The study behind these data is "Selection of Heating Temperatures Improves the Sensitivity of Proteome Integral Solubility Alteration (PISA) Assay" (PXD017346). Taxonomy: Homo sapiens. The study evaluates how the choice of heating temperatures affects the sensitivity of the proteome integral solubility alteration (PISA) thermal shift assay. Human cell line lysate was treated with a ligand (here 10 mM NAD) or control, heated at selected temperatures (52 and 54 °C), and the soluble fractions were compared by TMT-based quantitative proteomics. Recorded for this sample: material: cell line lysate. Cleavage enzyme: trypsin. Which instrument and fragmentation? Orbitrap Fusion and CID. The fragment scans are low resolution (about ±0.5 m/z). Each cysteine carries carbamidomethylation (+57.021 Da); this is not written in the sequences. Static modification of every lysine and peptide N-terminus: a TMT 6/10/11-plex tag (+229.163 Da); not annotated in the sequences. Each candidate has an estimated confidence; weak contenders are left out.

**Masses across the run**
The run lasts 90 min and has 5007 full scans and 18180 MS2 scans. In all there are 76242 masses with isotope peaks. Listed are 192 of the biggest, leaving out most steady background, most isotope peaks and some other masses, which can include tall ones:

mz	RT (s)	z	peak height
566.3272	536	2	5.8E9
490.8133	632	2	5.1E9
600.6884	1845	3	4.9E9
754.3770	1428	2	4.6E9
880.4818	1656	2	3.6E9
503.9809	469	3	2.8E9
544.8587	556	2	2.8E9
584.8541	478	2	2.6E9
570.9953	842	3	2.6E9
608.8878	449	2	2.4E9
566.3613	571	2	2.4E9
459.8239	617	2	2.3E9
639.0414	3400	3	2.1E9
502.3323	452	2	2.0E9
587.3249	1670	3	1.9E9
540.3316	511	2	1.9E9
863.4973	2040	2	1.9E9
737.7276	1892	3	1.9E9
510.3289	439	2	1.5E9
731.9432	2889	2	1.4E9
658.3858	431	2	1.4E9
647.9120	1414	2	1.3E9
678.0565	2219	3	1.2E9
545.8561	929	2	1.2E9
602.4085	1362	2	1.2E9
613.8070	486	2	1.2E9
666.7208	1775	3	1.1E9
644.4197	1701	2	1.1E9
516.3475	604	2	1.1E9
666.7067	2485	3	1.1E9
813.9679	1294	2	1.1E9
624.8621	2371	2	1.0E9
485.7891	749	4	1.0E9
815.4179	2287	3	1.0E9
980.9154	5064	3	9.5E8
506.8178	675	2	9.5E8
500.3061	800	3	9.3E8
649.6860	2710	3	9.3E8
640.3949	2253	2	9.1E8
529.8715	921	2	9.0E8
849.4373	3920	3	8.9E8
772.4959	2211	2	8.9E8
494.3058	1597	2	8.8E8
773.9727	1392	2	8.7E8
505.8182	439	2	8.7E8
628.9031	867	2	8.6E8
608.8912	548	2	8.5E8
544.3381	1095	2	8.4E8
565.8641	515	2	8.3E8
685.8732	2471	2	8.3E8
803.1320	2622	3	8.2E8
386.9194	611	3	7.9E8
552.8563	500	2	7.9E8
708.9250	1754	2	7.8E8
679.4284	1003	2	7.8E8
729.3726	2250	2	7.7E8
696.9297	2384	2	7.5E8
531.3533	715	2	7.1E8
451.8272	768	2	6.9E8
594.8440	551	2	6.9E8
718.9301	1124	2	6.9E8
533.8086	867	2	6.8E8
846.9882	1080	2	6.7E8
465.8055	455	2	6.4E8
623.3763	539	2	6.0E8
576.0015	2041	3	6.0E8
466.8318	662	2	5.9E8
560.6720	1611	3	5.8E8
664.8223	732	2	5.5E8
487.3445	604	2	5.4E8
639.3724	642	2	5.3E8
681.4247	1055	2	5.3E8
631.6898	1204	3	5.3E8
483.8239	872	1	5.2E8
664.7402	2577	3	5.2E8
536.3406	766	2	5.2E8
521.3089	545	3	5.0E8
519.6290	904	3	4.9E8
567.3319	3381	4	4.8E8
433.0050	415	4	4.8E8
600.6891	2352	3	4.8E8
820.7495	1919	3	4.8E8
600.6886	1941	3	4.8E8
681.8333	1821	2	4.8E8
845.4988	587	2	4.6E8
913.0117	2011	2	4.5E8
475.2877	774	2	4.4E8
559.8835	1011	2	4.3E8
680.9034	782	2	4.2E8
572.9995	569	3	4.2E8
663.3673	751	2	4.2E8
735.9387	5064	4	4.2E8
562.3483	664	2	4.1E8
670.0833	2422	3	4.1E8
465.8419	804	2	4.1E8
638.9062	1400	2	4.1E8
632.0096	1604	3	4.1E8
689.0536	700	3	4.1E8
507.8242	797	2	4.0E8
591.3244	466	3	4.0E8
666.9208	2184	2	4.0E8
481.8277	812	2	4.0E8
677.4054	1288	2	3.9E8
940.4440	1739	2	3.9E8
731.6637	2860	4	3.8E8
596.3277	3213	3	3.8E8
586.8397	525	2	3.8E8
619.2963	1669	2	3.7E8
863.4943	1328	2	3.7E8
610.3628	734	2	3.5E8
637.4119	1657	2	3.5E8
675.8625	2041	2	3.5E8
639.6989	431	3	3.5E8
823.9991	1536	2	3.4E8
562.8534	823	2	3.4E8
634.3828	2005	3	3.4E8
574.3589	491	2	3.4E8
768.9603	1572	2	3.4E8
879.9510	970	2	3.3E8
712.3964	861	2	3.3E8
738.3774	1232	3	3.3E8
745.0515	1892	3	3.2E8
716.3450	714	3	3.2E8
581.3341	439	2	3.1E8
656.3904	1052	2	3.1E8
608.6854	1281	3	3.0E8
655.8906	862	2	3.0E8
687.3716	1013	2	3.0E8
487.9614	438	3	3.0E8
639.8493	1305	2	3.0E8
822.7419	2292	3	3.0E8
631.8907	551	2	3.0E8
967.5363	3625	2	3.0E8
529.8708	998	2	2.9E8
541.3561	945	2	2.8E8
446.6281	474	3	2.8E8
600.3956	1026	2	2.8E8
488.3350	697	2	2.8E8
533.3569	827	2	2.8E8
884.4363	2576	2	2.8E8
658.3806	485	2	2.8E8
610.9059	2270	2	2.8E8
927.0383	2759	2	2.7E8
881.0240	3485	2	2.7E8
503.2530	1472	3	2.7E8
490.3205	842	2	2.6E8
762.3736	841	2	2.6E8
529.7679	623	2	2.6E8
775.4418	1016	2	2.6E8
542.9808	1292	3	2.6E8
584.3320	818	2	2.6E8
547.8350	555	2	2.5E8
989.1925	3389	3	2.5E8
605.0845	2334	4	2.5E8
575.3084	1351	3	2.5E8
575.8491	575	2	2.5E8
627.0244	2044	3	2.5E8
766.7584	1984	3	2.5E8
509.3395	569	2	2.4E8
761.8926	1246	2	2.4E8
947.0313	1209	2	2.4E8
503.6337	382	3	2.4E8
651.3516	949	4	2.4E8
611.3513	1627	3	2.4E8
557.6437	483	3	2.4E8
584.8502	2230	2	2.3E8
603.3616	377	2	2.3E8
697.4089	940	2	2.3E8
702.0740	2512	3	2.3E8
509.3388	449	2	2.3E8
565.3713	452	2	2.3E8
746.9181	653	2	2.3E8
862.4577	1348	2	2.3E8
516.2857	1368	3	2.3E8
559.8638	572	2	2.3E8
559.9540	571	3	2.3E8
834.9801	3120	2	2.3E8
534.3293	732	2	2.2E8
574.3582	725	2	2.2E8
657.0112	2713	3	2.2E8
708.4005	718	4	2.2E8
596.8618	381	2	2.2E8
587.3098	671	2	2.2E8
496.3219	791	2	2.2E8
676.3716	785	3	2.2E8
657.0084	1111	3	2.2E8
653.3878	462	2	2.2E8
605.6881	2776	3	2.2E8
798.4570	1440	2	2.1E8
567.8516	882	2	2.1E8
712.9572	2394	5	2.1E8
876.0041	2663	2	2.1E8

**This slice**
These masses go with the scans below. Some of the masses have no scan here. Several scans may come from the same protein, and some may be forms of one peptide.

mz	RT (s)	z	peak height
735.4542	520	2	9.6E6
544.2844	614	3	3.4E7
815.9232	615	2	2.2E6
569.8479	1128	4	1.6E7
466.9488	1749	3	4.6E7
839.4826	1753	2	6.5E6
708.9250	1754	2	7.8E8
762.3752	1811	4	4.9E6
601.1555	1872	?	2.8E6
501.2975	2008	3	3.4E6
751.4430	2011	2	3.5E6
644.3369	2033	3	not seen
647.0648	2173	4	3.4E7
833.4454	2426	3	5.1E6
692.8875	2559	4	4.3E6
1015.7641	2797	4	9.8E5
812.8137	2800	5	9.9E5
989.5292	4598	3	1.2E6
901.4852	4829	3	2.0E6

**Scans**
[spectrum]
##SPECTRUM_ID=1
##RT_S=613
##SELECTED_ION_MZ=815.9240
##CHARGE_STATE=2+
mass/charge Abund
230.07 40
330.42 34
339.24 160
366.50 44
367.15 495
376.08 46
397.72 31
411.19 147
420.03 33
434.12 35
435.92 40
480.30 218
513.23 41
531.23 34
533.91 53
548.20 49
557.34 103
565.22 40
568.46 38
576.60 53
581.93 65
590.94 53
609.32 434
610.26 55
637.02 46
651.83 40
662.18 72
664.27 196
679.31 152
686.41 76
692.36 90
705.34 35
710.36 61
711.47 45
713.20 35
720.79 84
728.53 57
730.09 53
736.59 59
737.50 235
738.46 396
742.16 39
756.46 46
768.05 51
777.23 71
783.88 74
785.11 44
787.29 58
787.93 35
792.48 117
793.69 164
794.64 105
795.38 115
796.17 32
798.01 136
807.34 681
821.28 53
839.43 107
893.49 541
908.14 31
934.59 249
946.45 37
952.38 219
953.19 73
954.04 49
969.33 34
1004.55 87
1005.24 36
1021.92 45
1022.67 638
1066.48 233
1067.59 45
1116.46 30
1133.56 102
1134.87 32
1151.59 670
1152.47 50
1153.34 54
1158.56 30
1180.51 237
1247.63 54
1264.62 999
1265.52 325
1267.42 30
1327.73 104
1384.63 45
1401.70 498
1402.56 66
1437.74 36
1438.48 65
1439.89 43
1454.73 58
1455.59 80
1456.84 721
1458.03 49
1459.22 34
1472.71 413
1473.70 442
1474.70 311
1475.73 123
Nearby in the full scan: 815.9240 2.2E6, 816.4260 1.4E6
Potential peptides: {"HLEETINNFER": 0.99}
Source protein: CBY1-interacting BAR domain-containing protein 1 (CIBAR1, A1XBS5)
Peak assignments: 565.22: y4 | 679.31: y5 | 792.48: y6 | 893.49: y7 | 1022.67: y8 | 1151.59: y9 | 1264.62: y10 | 367.15: b1 | 480.30: b2 | 609.32: b3 | 738.46: b4 | 839.43: b5 | 952.38: b6 | 1066.48: b7 | 1180.51: b8 | 1327.73: b9 | 664.27: b9^2 | 1456.84: b10 | 434.12: y3-17 | 548.20: y4-17 | 1004.55: y8-18 | 1133.56: y9-18 | 1247.63: y10-17 | 934.59: b6-18 | 339.24: a1 | 710.36: a4 | 807.34: precursor-18^2 | 610.26: b3 iso1 | 953.19: b6 iso1 | 1067.59: b7 iso1 | 1152.47: y9 iso1 | 1265.52: y10 iso1 | 1458.03: b10 iso1

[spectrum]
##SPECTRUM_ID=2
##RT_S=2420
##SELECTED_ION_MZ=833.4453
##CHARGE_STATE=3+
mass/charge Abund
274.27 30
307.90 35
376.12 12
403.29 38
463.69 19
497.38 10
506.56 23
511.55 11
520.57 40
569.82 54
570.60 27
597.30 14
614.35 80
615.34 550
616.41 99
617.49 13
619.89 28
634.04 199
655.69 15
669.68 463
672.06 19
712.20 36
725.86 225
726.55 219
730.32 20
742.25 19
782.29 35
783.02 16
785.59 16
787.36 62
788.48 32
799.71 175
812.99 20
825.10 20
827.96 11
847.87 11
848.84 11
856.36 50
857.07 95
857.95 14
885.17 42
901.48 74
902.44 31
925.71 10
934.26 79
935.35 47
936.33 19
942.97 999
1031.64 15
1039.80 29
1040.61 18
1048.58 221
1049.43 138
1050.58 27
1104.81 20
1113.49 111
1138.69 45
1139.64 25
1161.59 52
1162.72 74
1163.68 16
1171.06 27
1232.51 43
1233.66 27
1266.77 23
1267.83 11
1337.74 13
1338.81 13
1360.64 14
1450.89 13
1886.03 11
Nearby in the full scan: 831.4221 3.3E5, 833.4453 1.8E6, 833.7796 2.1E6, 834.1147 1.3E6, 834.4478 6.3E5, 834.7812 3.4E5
Potential peptides: {"LRDQPSLVQAIFNGDPDEVR": 0.99}
Source protein: Serine/threonine-protein phosphatase 6 regulatory ankyrin repeat subunit A (ANKRD28, O15084)
Peak assignments: 274.27: y2 | 403.29: y3 | 615.34: y5 | 730.32: y6 | 787.36: y7 | 901.48: y8 | 1161.59: y10 | 1232.51: y11 | 1360.64: y12 | 942.97: y17^2 | 614.35: b3 | 307.90: b3^2 | 520.57: b7^2 | 1138.69: b8 | 569.82: b8^2 | 1266.77: b9 | 634.04: b9^2 | 669.68: b10^2 | 1450.89: b11 | 725.86: b11^2 | 799.71: b12^2 | 856.36: b13^2 | 885.17: b14^2 | 1113.49: b18^2 | 1162.72: b19^2 | 1048.58: y9 or b17^2 | 616.41: y5 iso1 | 788.48: y7 iso1 | 902.44: y8 iso1 | 1139.64: b8 iso1 | 1233.66: y11 iso1 | 1267.83: b9 iso1

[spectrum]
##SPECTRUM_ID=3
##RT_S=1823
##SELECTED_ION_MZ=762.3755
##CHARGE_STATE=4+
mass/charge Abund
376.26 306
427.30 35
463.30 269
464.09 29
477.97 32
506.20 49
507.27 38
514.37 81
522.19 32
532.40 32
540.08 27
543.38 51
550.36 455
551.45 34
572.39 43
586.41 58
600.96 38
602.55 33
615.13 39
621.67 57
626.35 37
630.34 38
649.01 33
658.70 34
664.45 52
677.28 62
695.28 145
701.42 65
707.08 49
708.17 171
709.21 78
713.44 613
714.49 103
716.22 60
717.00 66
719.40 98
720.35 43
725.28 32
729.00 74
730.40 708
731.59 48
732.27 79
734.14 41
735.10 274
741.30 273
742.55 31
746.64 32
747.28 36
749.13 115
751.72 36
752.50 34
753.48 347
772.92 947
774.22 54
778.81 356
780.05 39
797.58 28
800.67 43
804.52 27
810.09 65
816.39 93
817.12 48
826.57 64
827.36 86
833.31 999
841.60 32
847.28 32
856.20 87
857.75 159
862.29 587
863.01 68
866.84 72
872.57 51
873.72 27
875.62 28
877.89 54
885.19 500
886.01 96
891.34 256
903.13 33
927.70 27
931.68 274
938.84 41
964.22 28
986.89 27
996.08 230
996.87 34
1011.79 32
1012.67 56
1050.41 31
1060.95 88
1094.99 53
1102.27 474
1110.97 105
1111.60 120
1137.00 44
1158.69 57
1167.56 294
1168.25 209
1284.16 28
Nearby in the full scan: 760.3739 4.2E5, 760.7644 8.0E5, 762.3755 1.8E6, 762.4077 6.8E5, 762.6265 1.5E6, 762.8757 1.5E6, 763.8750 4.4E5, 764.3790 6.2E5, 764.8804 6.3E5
Potential peptides: {"SLLSHEFQDETDTEEETLYSSK": 0.99}
Source protein: Carboxypeptidase D (CPD, O75976)
Peak assignments: 376.26: y1 | 463.30: y2 | 550.36: y3 | 713.44: y4 | 826.57: y5 | 543.38: b3 | 630.34: b4 | 931.68: b14^2 | 996.08: b15^2 | 1060.95: b16^2 | 1110.97: b17^2 | 695.28: y4-18 | 1102.27: b17-18^2 | 708.17: b10^2 or y10^2 | 816.39: y12^2 or b12^2 | 1167.56: b18^2 or y8-18 | 551.45: y3 iso1 | 714.49: y4 iso1

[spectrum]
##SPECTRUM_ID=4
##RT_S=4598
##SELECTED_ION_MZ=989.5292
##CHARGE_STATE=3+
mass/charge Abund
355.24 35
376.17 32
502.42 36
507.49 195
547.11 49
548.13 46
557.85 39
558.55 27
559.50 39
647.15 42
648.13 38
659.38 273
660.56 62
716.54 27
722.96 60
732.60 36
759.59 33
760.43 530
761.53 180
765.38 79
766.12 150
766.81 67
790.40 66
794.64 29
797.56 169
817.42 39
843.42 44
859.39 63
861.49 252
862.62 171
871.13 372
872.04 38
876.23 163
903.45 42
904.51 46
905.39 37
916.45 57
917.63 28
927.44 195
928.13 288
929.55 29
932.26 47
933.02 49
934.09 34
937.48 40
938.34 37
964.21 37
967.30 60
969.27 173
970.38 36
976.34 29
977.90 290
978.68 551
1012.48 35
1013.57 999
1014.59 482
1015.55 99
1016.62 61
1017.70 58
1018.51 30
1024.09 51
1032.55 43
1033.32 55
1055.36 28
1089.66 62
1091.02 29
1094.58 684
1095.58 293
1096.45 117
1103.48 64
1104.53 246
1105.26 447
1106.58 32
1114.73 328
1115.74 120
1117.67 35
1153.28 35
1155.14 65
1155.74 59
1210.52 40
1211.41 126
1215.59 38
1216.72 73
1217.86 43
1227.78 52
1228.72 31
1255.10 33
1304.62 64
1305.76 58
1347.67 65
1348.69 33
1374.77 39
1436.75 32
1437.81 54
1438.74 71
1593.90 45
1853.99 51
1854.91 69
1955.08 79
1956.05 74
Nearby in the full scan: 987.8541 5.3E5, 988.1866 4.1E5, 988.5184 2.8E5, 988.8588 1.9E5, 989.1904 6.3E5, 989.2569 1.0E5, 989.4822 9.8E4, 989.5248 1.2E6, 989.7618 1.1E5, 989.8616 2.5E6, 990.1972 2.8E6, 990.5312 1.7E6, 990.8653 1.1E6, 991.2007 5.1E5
Potential peptides: not identified

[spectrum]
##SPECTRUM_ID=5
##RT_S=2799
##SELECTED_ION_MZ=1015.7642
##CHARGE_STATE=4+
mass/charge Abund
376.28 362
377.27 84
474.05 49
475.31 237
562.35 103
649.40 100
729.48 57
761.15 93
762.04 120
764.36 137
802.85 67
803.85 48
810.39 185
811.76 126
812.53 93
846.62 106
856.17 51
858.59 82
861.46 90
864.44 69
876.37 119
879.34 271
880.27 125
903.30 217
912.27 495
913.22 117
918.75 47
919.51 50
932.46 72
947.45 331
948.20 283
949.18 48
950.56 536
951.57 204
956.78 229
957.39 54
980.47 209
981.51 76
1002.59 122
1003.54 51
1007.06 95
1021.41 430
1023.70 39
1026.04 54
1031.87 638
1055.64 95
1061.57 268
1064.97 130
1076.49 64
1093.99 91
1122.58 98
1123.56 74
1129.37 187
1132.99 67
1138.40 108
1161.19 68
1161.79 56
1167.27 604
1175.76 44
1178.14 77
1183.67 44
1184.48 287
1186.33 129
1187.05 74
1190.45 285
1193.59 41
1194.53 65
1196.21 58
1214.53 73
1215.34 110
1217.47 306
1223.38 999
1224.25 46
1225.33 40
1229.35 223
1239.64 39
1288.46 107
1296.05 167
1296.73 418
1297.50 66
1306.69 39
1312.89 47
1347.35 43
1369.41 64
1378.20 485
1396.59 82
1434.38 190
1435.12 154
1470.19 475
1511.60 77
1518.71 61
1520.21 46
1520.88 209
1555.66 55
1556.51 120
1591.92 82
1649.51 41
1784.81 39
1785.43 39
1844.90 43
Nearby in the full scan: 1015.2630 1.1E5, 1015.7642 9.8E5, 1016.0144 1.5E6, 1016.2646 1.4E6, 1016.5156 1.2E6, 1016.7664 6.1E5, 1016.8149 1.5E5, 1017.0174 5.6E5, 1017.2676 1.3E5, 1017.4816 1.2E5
Potential peptides: {"TNVANFPGHSGPITSIAFSENGYYLATAADDSSVK": 0.99}
Source protein: Pre-mRNA-processing factor 19 (PRPF19, Q9UMS4)
Peak assignments: 376.28: y1 | 475.31: y2 | 562.35: y3 | 649.40: y4 | 764.36: y5 | 879.34: y6 | 950.56: y7 | 1021.41: y8 | 1122.58: y9 | 1193.59: y10 | 1306.69: y11 | 729.48: b5 | 876.37: b6 | 811.76: b14^2 | 912.27: b16^2 | 947.45: b17^2 | 1064.97: b19^2 | 1129.37: b20^2 | 1186.33: b21^2 | 1214.53: b22^2 | 1296.05: b23^2 | 1434.38: b25^2 | 1470.19: b26^2 | 1520.21: b27^2 | 1555.66: b28^2 | 861.46: y6-18 | 932.46: y7-18 | 1055.64: b19-18^2 | 377.27: y1 iso1 | 880.27: y6 iso1 | 951.57: y7 iso1 | 1123.56: y9 iso1

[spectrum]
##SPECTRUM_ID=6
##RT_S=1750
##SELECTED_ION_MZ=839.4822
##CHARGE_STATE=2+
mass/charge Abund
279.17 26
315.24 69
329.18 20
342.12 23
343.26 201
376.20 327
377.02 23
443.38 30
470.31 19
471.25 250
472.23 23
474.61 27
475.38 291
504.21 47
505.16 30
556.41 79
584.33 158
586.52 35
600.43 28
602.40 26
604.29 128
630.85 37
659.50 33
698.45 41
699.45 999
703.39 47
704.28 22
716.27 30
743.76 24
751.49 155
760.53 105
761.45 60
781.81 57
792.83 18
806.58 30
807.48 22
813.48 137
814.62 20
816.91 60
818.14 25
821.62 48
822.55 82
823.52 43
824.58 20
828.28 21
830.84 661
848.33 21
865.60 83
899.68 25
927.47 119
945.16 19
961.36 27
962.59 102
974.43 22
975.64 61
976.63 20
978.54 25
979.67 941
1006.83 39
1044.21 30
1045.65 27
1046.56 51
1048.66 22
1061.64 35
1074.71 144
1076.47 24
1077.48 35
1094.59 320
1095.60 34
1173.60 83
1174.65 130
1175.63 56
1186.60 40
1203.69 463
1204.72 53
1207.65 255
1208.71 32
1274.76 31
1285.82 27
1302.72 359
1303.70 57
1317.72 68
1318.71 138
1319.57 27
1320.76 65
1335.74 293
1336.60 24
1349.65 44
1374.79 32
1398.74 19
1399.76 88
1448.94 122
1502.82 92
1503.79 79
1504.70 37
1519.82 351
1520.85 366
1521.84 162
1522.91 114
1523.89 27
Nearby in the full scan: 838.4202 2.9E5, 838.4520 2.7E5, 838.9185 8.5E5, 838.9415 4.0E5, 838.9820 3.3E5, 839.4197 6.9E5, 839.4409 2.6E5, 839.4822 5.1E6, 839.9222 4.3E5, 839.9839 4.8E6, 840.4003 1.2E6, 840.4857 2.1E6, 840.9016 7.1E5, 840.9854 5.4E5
Potential peptides: {"LQLDNNFEVK": 0.99}
Source protein: Pre-mRNA-processing factor 19 (PRPF19, Q9UMS4)
Peak assignments: 376.20: y1 | 475.38: y2 | 751.49: y4 | 865.60: y5 | 979.67: y6 | 1094.59: y7 | 1207.65: y8 | 1335.74: y9 | 343.26: b1 | 471.25: b2 | 584.33: b3 | 699.45: b4 | 813.48: b5 | 927.47: b6 | 1074.71: b7 | 1203.69: b8 | 1302.72: b9 | 962.59: y6-17 | 1077.48: y7-17 | 1317.72: y9-18 | 1318.71: y9-17 | 1186.60: b8-17 | 315.24: a1 | 443.38: a2 | 556.41: a3 | 1046.56: a7 | 1274.76: a9 | 604.29: y3 or y8^2 | 830.84: precursor-18^2 | 377.02: y1 iso1 | 472.23: b2 iso1 | 814.62: b5 iso1 | 1095.60: y7 iso1 | 1204.72: b8 iso1 | 1208.71: y8 iso1 | 1303.70: b9 iso1 | 1319.57: y9-17 iso1 | 1336.60: y9 iso1

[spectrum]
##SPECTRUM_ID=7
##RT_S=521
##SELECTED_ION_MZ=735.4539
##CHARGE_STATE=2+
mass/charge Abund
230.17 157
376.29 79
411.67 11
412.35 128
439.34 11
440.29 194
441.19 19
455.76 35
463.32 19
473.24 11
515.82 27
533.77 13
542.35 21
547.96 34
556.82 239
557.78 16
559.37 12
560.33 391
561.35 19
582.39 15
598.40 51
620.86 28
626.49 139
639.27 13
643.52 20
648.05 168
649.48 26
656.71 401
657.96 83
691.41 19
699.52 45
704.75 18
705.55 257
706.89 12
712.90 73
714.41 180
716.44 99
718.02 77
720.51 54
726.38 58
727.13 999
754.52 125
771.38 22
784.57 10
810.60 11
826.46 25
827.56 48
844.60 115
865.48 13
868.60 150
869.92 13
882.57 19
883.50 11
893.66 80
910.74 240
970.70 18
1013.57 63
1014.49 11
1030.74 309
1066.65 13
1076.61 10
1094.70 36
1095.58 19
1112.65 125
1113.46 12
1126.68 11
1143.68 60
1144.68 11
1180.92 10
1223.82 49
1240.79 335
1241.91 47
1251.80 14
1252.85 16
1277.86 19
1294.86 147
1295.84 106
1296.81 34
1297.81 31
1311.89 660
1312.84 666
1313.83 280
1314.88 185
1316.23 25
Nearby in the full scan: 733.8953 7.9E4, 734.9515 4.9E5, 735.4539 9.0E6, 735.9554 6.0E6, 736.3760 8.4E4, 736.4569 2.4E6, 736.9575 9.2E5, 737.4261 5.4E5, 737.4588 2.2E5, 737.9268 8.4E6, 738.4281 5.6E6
Potential peptides: {"PIWQRPSK": 0.99}
Source protein: Endoplasmin (HSP90B1, P14625)
Peak assignments: 376.29: y1 | 560.33: y3 | 716.44: y4 | 844.60: y5 | 1030.74: y6 | 515.82: y6^2 | 1143.68: y7 | 440.29: b2 | 626.49: b3 | 754.52: b4 | 910.74: b5 | 1094.70: b7 | 547.96: b7^2 | 542.35: y3-18 | 699.52: y4-17 | 826.46: y5-18 | 827.56: y5-17 | 1013.57: y6-17 | 893.66: b5-17 | 412.35: a2 | 598.40: a3 | 441.19: b2 iso1 | 561.35: y3 iso1 | 1014.49: y6-17 iso1 | 1095.58: b7 iso1 | 1144.68: y7 iso1

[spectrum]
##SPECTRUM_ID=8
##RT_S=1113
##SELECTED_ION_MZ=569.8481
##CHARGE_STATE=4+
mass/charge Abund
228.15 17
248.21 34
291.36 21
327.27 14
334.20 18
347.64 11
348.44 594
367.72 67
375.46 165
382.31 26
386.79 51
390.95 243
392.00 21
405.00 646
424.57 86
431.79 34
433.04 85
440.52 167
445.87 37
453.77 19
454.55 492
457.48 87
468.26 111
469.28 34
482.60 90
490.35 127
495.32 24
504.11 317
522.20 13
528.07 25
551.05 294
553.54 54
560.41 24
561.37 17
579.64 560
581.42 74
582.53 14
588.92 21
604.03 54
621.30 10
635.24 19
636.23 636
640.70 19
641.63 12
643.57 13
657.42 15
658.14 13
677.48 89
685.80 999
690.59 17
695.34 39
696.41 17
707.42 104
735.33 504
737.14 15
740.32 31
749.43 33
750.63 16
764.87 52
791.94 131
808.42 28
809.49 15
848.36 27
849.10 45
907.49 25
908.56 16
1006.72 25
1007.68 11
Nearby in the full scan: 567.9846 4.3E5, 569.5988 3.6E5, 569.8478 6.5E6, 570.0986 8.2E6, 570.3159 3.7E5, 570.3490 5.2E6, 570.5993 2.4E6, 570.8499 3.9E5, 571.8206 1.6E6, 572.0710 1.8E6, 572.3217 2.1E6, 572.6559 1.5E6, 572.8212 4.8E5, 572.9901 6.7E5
Potential peptides: {"LPKGVGFRVGGETGSK": 0.70, "MELFLAGRRVLVTGAGK": 0.05, "anything else": 0.25}
Another sequence also explains some of the peaks.
Source protein: Peptidyl-glycine alpha-amidating monooxygenase (PAM, P19021), if the peptide is right
Peak assignments, taking the likeliest candidate: 482.60: y8^2 | 560.41: y9^2 | 740.32: y13^2 | 440.52: b2 | 579.64: b7^2 | 707.42: b9^2 | 735.33: b10^2 | 907.49: b14^2

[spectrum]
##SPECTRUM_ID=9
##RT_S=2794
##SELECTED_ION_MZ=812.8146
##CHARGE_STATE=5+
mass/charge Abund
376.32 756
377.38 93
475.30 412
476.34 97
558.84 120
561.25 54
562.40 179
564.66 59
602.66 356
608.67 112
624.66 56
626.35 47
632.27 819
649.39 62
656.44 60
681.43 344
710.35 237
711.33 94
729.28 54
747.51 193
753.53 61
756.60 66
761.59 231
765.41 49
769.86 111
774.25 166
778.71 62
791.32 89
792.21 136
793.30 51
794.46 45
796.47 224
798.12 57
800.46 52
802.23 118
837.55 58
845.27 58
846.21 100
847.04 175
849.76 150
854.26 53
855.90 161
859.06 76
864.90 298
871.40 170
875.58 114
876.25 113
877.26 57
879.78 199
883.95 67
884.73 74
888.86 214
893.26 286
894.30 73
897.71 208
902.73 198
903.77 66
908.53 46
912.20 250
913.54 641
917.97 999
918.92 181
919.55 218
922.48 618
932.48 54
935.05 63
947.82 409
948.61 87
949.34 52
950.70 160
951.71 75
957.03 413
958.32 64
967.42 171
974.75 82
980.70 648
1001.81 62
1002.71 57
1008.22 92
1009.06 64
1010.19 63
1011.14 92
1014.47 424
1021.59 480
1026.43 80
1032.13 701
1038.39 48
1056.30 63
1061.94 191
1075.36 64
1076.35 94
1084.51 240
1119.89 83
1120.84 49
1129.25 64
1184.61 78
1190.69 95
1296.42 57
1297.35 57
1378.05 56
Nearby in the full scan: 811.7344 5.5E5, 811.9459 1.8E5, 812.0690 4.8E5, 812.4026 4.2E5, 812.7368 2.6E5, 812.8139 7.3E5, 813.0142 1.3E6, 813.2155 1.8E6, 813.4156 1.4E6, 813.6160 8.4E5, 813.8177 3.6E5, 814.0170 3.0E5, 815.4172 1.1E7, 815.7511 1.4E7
Same neutral mass as scan 5, in a different charge state and at about the same time. Recurring here: that scan's b20^2, b23^2, y1, y2, y3, y4, y7 and y8.
Potential peptides: {"TNVANFPGHSGPITSIAFSENGYYLATAADDSSVK": 0.99}
Source protein: Pre-mRNA-processing factor 19 (PRPF19, Q9UMS4)
Peak assignments: 376.32: y1 | 475.30: y2 | 562.40: y3 | 649.39: y4 | 950.70: y7 | 1021.59: y8 | 902.73: y15^2 | 1084.51: y18^2 | 1119.89: y19^2 | 656.44: b11^2 | 761.59: b13^2 | 912.20: b16^2 | 947.82: b17^2 | 1129.25: b20^2 | 1296.42: b23^2 | 747.51: y5-17 | 932.48: y7-18 | 377.38: y1 iso1 | 476.34: y2 iso1 | 951.71: y7 iso1

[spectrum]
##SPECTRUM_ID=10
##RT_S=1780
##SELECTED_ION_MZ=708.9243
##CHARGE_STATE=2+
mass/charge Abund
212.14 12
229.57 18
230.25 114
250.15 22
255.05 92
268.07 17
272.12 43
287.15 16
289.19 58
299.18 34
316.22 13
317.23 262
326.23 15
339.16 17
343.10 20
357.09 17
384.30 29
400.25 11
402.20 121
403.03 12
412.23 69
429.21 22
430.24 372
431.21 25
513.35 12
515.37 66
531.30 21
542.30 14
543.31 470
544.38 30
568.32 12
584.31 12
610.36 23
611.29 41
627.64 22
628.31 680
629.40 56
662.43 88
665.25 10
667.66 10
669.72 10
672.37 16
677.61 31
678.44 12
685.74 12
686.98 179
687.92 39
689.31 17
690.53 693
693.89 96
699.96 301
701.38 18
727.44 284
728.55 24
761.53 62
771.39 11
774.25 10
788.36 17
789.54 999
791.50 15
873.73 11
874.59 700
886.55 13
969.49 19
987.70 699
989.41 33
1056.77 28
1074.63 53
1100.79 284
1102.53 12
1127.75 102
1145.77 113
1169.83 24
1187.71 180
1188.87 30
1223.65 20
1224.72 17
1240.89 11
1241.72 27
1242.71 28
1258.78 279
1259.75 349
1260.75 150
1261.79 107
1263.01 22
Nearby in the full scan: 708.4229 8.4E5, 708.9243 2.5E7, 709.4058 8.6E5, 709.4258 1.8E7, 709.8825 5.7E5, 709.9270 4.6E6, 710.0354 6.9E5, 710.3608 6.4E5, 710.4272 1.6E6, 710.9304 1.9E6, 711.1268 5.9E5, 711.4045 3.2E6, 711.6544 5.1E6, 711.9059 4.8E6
Potential peptides: {"SILFVPTSAPR": 0.99}
Source protein: Endoplasmin (HSP90B1, P14625)
Peak assignments: 272.12: y2 | 343.10: y3 | 531.30: y5 | 628.31: y6 | 727.44: y7 | 874.59: y8 | 1100.79: y10 | 317.23: b1 | 543.31: b3 | 690.53: b4 | 789.54: b5 | 1074.63: b8 | 1145.77: b9 | 1242.71: b10 | 255.05: y2-17 | 610.36: y6-18 | 611.29: y6-17 | 1056.77: b8-18 | 1127.75: b9-18 | 289.19: a1 | 402.20: a2 | 515.37: a3 | 662.43: a4 | 761.53: a5 | 430.24: y4 or b2 | 987.70: y9 or b7 | 699.96: precursor-18^2 | 544.38: b3 iso1 | 629.40: y6 iso1 | 728.55: y7 iso1

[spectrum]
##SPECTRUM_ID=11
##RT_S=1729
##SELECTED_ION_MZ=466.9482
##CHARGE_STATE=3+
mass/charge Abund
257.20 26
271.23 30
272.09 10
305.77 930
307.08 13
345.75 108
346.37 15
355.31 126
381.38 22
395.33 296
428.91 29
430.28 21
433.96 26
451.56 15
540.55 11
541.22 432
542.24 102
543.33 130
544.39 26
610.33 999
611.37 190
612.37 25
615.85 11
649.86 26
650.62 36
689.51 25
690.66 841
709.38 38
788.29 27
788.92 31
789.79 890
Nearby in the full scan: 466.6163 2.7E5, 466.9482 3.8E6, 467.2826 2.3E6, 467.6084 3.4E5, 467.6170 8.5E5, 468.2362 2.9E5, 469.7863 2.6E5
Compared with scan 10, this peptide measures about 18.01 Da lighter. The peaks in common include that scan's b3. Shifted by that mass: scan 10's y6 to 610.33, y7 to 709.38.
Potential peptides: {"SILFVPT[-18.0106]SAPR": 0.55, "SILFVPTS[-18.0106]APR": 0.35, "anything else": 0.10}
The peaks do not settle the modification site.
Source protein: Endoplasmin (HSP90B1, P14625)
Peak assignments, taking the likeliest candidate: 257.20: y5^2 | 610.33: y6 | 305.77: y6^2 | 709.38: y7 | 355.31: y7^2 | 428.91: y8^2 | 543.33: b3 | 345.75: b4^2 | 395.33: b5^2 | 544.39: b3 iso1 | 611.37: y6 iso1

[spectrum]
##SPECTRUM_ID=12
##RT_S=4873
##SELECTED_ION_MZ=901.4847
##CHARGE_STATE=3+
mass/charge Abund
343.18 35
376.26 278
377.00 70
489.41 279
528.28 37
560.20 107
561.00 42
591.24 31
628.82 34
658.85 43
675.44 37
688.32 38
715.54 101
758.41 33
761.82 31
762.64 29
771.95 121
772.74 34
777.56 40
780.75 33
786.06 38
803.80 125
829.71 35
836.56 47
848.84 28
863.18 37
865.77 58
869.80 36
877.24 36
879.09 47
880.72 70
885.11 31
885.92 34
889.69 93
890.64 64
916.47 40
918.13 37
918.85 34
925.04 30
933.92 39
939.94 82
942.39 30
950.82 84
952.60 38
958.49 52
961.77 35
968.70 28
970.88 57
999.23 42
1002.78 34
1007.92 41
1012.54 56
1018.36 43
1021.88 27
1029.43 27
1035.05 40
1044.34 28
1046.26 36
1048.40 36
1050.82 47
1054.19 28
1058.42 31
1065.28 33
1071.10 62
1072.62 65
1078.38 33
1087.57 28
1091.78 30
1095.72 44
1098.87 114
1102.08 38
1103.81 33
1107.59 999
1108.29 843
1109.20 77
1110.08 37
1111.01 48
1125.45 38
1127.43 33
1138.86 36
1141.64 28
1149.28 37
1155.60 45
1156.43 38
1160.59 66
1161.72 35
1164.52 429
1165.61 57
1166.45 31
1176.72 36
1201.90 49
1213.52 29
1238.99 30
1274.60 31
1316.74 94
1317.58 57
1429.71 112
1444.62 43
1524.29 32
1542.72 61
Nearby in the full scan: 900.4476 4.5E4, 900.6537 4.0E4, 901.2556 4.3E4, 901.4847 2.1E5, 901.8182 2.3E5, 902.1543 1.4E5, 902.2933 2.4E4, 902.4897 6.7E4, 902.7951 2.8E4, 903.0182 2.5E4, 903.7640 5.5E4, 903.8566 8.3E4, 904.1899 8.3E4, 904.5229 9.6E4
Potential peptides: {"LSVGLEDEEDLLEDLDQALK": 0.99}
Source protein: Cystathionine gamma-lyase (CTH, P32929)
Peak assignments: 376.26: y1 | 489.41: y2 | 560.20: y3 | 688.32: y4 | 916.47: y6 | 1160.59: y8 | 1087.57: y17^2 | 343.18: b1 | 1072.62: b8 | 1316.74: b10 | 1429.71: b11 | 715.54: b11^2 | 1542.72: b12 | 771.95: b12^2 | 950.82: b15^2 | 1107.59: b18^2 | 1164.52: b19^2 | 1098.87: b18-18^2 | 561.00: y3 iso1 | 1161.72: y8 iso1 | 1317.58: b10 iso1

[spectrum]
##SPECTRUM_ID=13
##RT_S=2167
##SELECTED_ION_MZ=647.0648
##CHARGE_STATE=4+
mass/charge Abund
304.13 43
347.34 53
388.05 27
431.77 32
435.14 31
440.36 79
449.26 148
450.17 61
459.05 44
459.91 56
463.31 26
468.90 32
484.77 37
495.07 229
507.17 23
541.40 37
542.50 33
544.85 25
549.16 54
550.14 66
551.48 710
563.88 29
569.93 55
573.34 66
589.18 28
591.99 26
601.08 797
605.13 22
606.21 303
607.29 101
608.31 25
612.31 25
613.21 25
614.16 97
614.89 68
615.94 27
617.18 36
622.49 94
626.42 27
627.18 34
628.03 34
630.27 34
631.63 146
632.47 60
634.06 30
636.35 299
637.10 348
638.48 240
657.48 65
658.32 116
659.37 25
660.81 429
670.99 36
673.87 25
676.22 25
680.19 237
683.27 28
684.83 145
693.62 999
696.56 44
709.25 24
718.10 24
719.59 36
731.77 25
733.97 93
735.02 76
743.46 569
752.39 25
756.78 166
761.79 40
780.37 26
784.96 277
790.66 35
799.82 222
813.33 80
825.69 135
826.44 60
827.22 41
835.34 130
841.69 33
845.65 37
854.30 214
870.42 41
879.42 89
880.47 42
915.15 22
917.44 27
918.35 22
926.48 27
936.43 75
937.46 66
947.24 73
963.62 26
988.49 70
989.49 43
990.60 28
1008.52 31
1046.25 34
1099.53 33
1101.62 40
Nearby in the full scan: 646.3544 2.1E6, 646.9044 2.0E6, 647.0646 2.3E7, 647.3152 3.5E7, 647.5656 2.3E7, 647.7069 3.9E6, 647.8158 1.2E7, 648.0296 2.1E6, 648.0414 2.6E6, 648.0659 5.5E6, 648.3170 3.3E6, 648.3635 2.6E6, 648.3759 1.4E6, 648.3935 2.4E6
Potential peptides: {"LTESPCALVASQYGWSGNMER": 0.99}
Source protein: Endoplasmin (HSP90B1, P14625)
Peak assignments: 879.42: y7 | 799.82: y14^2 | 835.34: y15^2 | 660.81: b4 | 495.07: b7^2 | 601.08: b9^2 | 680.19: b11^2 | 825.69: b13^2 | 854.30: b14^2 | 693.62: y6 or y12^2 | 880.47: y7 iso1

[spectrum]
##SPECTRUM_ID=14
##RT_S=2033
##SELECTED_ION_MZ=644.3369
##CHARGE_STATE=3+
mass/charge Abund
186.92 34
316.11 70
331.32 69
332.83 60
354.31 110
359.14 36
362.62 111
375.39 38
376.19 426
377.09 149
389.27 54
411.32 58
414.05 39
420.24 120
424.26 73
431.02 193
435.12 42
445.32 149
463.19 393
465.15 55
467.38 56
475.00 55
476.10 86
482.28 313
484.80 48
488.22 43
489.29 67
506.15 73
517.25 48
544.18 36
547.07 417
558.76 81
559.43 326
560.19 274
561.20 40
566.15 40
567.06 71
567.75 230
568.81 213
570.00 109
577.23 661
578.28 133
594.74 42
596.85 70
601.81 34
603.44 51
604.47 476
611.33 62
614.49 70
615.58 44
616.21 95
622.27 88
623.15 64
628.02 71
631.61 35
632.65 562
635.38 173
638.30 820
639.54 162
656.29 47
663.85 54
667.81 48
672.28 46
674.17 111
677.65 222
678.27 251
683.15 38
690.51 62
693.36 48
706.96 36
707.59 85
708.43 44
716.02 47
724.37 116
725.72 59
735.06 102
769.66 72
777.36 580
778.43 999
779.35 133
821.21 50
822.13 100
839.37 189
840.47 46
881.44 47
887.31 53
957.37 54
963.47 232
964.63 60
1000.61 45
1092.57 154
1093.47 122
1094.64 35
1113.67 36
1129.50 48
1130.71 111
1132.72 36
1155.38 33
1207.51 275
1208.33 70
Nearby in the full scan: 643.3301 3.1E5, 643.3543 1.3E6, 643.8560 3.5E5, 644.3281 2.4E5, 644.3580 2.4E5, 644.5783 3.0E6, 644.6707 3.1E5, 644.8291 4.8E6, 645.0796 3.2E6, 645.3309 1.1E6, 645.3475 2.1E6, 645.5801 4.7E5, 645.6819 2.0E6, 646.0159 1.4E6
Potential peptides: {"SSYPIWEDFNSK": 0.99}
Source protein: Protein MTSS 2 (MTSS2, Q765P7)
Peak assignments: 376.19: y1 | 463.19: y2 | 577.23: y3 | 724.37: y4 | 362.62: y4^2 | 839.37: y5 | 420.24: y5^2 | 484.80: y6^2 | 777.36: b5 | 963.47: b6 | 482.28: b6^2 | 1092.57: b7 | 547.07: b7^2 | 1207.51: b8 | 604.47: b8^2 | 678.27: b9^2 | 735.06: b10^2 | 778.43: b11^2 | 359.14: y1-17 | 445.32: y2-18 | 638.30: precursor-18^3 | 377.09: y1 iso1 | 578.28: y3 iso1 | 840.47: y5 iso1 | 964.63: b6 iso1 | 1093.47: b7 iso1 | 1208.33: b8 iso1

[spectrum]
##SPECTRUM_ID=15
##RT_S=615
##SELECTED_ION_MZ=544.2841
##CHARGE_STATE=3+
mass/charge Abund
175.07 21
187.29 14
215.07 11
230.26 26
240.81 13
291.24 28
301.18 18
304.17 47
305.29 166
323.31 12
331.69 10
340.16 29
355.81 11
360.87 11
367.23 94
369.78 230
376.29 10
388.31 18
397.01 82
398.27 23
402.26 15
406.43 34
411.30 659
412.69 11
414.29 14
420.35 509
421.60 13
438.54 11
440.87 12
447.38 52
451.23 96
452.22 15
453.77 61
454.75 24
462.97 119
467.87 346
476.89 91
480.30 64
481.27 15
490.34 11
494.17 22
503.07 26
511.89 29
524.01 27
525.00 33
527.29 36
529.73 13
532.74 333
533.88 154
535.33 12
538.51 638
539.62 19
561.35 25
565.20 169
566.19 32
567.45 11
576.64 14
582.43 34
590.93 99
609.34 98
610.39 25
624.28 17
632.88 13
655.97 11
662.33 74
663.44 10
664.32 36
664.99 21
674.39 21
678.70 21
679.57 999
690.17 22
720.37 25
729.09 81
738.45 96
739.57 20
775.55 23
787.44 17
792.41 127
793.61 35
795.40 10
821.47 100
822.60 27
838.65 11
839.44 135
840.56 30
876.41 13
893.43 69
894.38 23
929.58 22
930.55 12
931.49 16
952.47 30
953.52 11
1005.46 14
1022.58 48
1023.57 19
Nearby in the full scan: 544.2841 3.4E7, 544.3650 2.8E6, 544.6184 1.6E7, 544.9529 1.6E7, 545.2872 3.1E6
The same neutral mass as scan 1, at another charge and at about the same time. The peaks in common include that scan's b4, b5, b6, b9^2, y4, y6, y7 and y8.
Potential peptides: {"HLEETINNFER": 0.99}
Source protein: CBY1-interacting BAR domain-containing protein 1 (CIBAR1, A1XBS5)
Peak assignments: 175.07: y1 | 304.17: y2 | 451.23: y3 | 565.20: y4 | 340.16: y5^2 | 792.41: y6 | 397.01: y6^2 | 893.43: y7 | 447.38: y7^2 | 1022.58: y8 | 511.89: y8^2 | 367.23: b1 | 480.30: b2 | 609.34: b3 | 305.29: b3^2 | 738.45: b4 | 369.78: b4^2 | 839.44: b5 | 420.35: b5^2 | 952.47: b6 | 476.89: b6^2 | 590.93: b8^2 | 664.32: b9^2 | 729.09: b10^2 | 662.33: y5-17 | 821.47: b5-18 | 411.30: b5-18^2 | 467.87: b6-18^2 | 538.51: precursor-18^3 | 452.22: y3 iso1 | 481.27: b2 iso1 | 566.19: y4 iso1 | 610.39: b3 iso1 | 663.44: y5-17 iso1 | 739.57: b4 iso1 | 822.60: b5-18 iso1 | 840.56: b5 iso1 | 894.38: y7 iso1 | 953.52: b6 iso1 | 1023.57: y8 iso1

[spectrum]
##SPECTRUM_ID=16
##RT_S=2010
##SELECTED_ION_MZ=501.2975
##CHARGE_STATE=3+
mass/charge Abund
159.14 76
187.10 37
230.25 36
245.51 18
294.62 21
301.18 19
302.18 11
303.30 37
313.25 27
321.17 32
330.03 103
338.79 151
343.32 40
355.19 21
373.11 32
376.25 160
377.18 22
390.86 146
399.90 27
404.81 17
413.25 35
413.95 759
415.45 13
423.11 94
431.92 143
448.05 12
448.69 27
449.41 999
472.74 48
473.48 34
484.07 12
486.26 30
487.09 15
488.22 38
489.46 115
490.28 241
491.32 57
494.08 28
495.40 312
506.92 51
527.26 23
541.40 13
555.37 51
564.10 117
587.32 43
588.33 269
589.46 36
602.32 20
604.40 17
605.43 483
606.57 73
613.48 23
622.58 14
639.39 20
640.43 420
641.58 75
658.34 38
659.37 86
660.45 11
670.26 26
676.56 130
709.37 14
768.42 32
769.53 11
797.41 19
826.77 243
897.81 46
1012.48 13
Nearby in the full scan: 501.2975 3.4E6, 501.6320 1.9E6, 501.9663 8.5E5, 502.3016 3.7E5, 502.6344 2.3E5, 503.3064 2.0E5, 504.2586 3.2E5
Potential peptides: {"LPSLWADNK": 0.99}
Source protein: Carboxypeptidase D (CPD, O75976)
Peak assignments: 376.25: y1 | 490.28: y2 | 605.43: y3 | 303.30: y3^2 | 676.56: y4 | 338.79: y4^2 | 431.92: y5^2 | 488.22: y6^2 | 343.32: b1 | 527.26: b3 | 640.43: b4 | 826.77: b5 | 413.95: b5^2 | 449.41: b6^2 | 506.92: b7^2 | 564.10: b8^2 | 587.32: y3-18 | 588.33: y3-17 | 659.37: y4-17 | 330.03: y4-18^2 | 423.11: y5-18^2 or y5-17^2 | 495.40: precursor-18^3 | 159.14: immonium W | 377.18: y1 iso1 | 491.32: y2 iso1 | 589.46: y3-17 iso1 | 606.57: y3 iso1 | 641.58: b4 iso1 | 660.45: y4-17 iso1

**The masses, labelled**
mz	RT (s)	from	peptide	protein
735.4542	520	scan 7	PIWQRPSK	HSP90B1
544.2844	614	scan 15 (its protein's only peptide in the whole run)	HLEETINNFER	CIBAR1 (rests on one peptide)
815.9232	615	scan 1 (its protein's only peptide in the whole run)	HLEETINNFER	CIBAR1 (rests on one peptide)
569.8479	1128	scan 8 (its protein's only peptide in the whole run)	LPKGVGFRVGGETGSK (uncertain)	PAM, if the peptide is right (rests on one peptide)
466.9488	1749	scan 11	SILFVPT[-18.0106]SAPR (site uncertain)	HSP90B1
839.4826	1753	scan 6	LQLDNNFEVK	PRPF19
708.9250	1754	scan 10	SILFVPTSAPR	HSP90B1
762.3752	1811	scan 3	SLLSHEFQDETDTEEETLYSSK	CPD
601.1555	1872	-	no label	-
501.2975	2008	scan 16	LPSLWADNK	CPD
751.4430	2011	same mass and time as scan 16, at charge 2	LPSLWADNK	CPD
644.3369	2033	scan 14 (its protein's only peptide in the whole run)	SSYPIWEDFNSK	MTSS2 (rests on one peptide)
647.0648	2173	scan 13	LTESPCALVASQYGWSGNMER	HSP90B1
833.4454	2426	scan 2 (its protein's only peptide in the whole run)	LRDQPSLVQAIFNGDPDEVR	ANKRD28 (rests on one peptide)
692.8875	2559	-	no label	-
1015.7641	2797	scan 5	TNVANFPGHSGPITSIAFSENGYYLATAADDSSVK	PRPF19
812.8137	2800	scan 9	TNVANFPGHSGPITSIAFSENGYYLATAADDSSVK	PRPF19
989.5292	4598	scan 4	no label	-
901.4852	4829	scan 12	LSVGLEDEEDLLEDLDQALK	CTH

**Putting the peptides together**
- Scans 3 and 16: 2 peptides of Carboxypeptidase D (CPD, O75976). These scans cover residues 1193-1201 and 1358-1379 of its 1380 residues.
- Scans 5, 6 and 9: 2 peptides of Pre-mRNA-processing factor 19 (PRPF19, Q9UMS4). These scans cover residues 383-417 and 430-439 of its 504 residues.
- Scans 7, 10, 11 and 13: 3 peptides of Endoplasmin (HSP90B1, P14625). These scans cover residues 341-348, 385-395 and 640-660 of its 803 residues.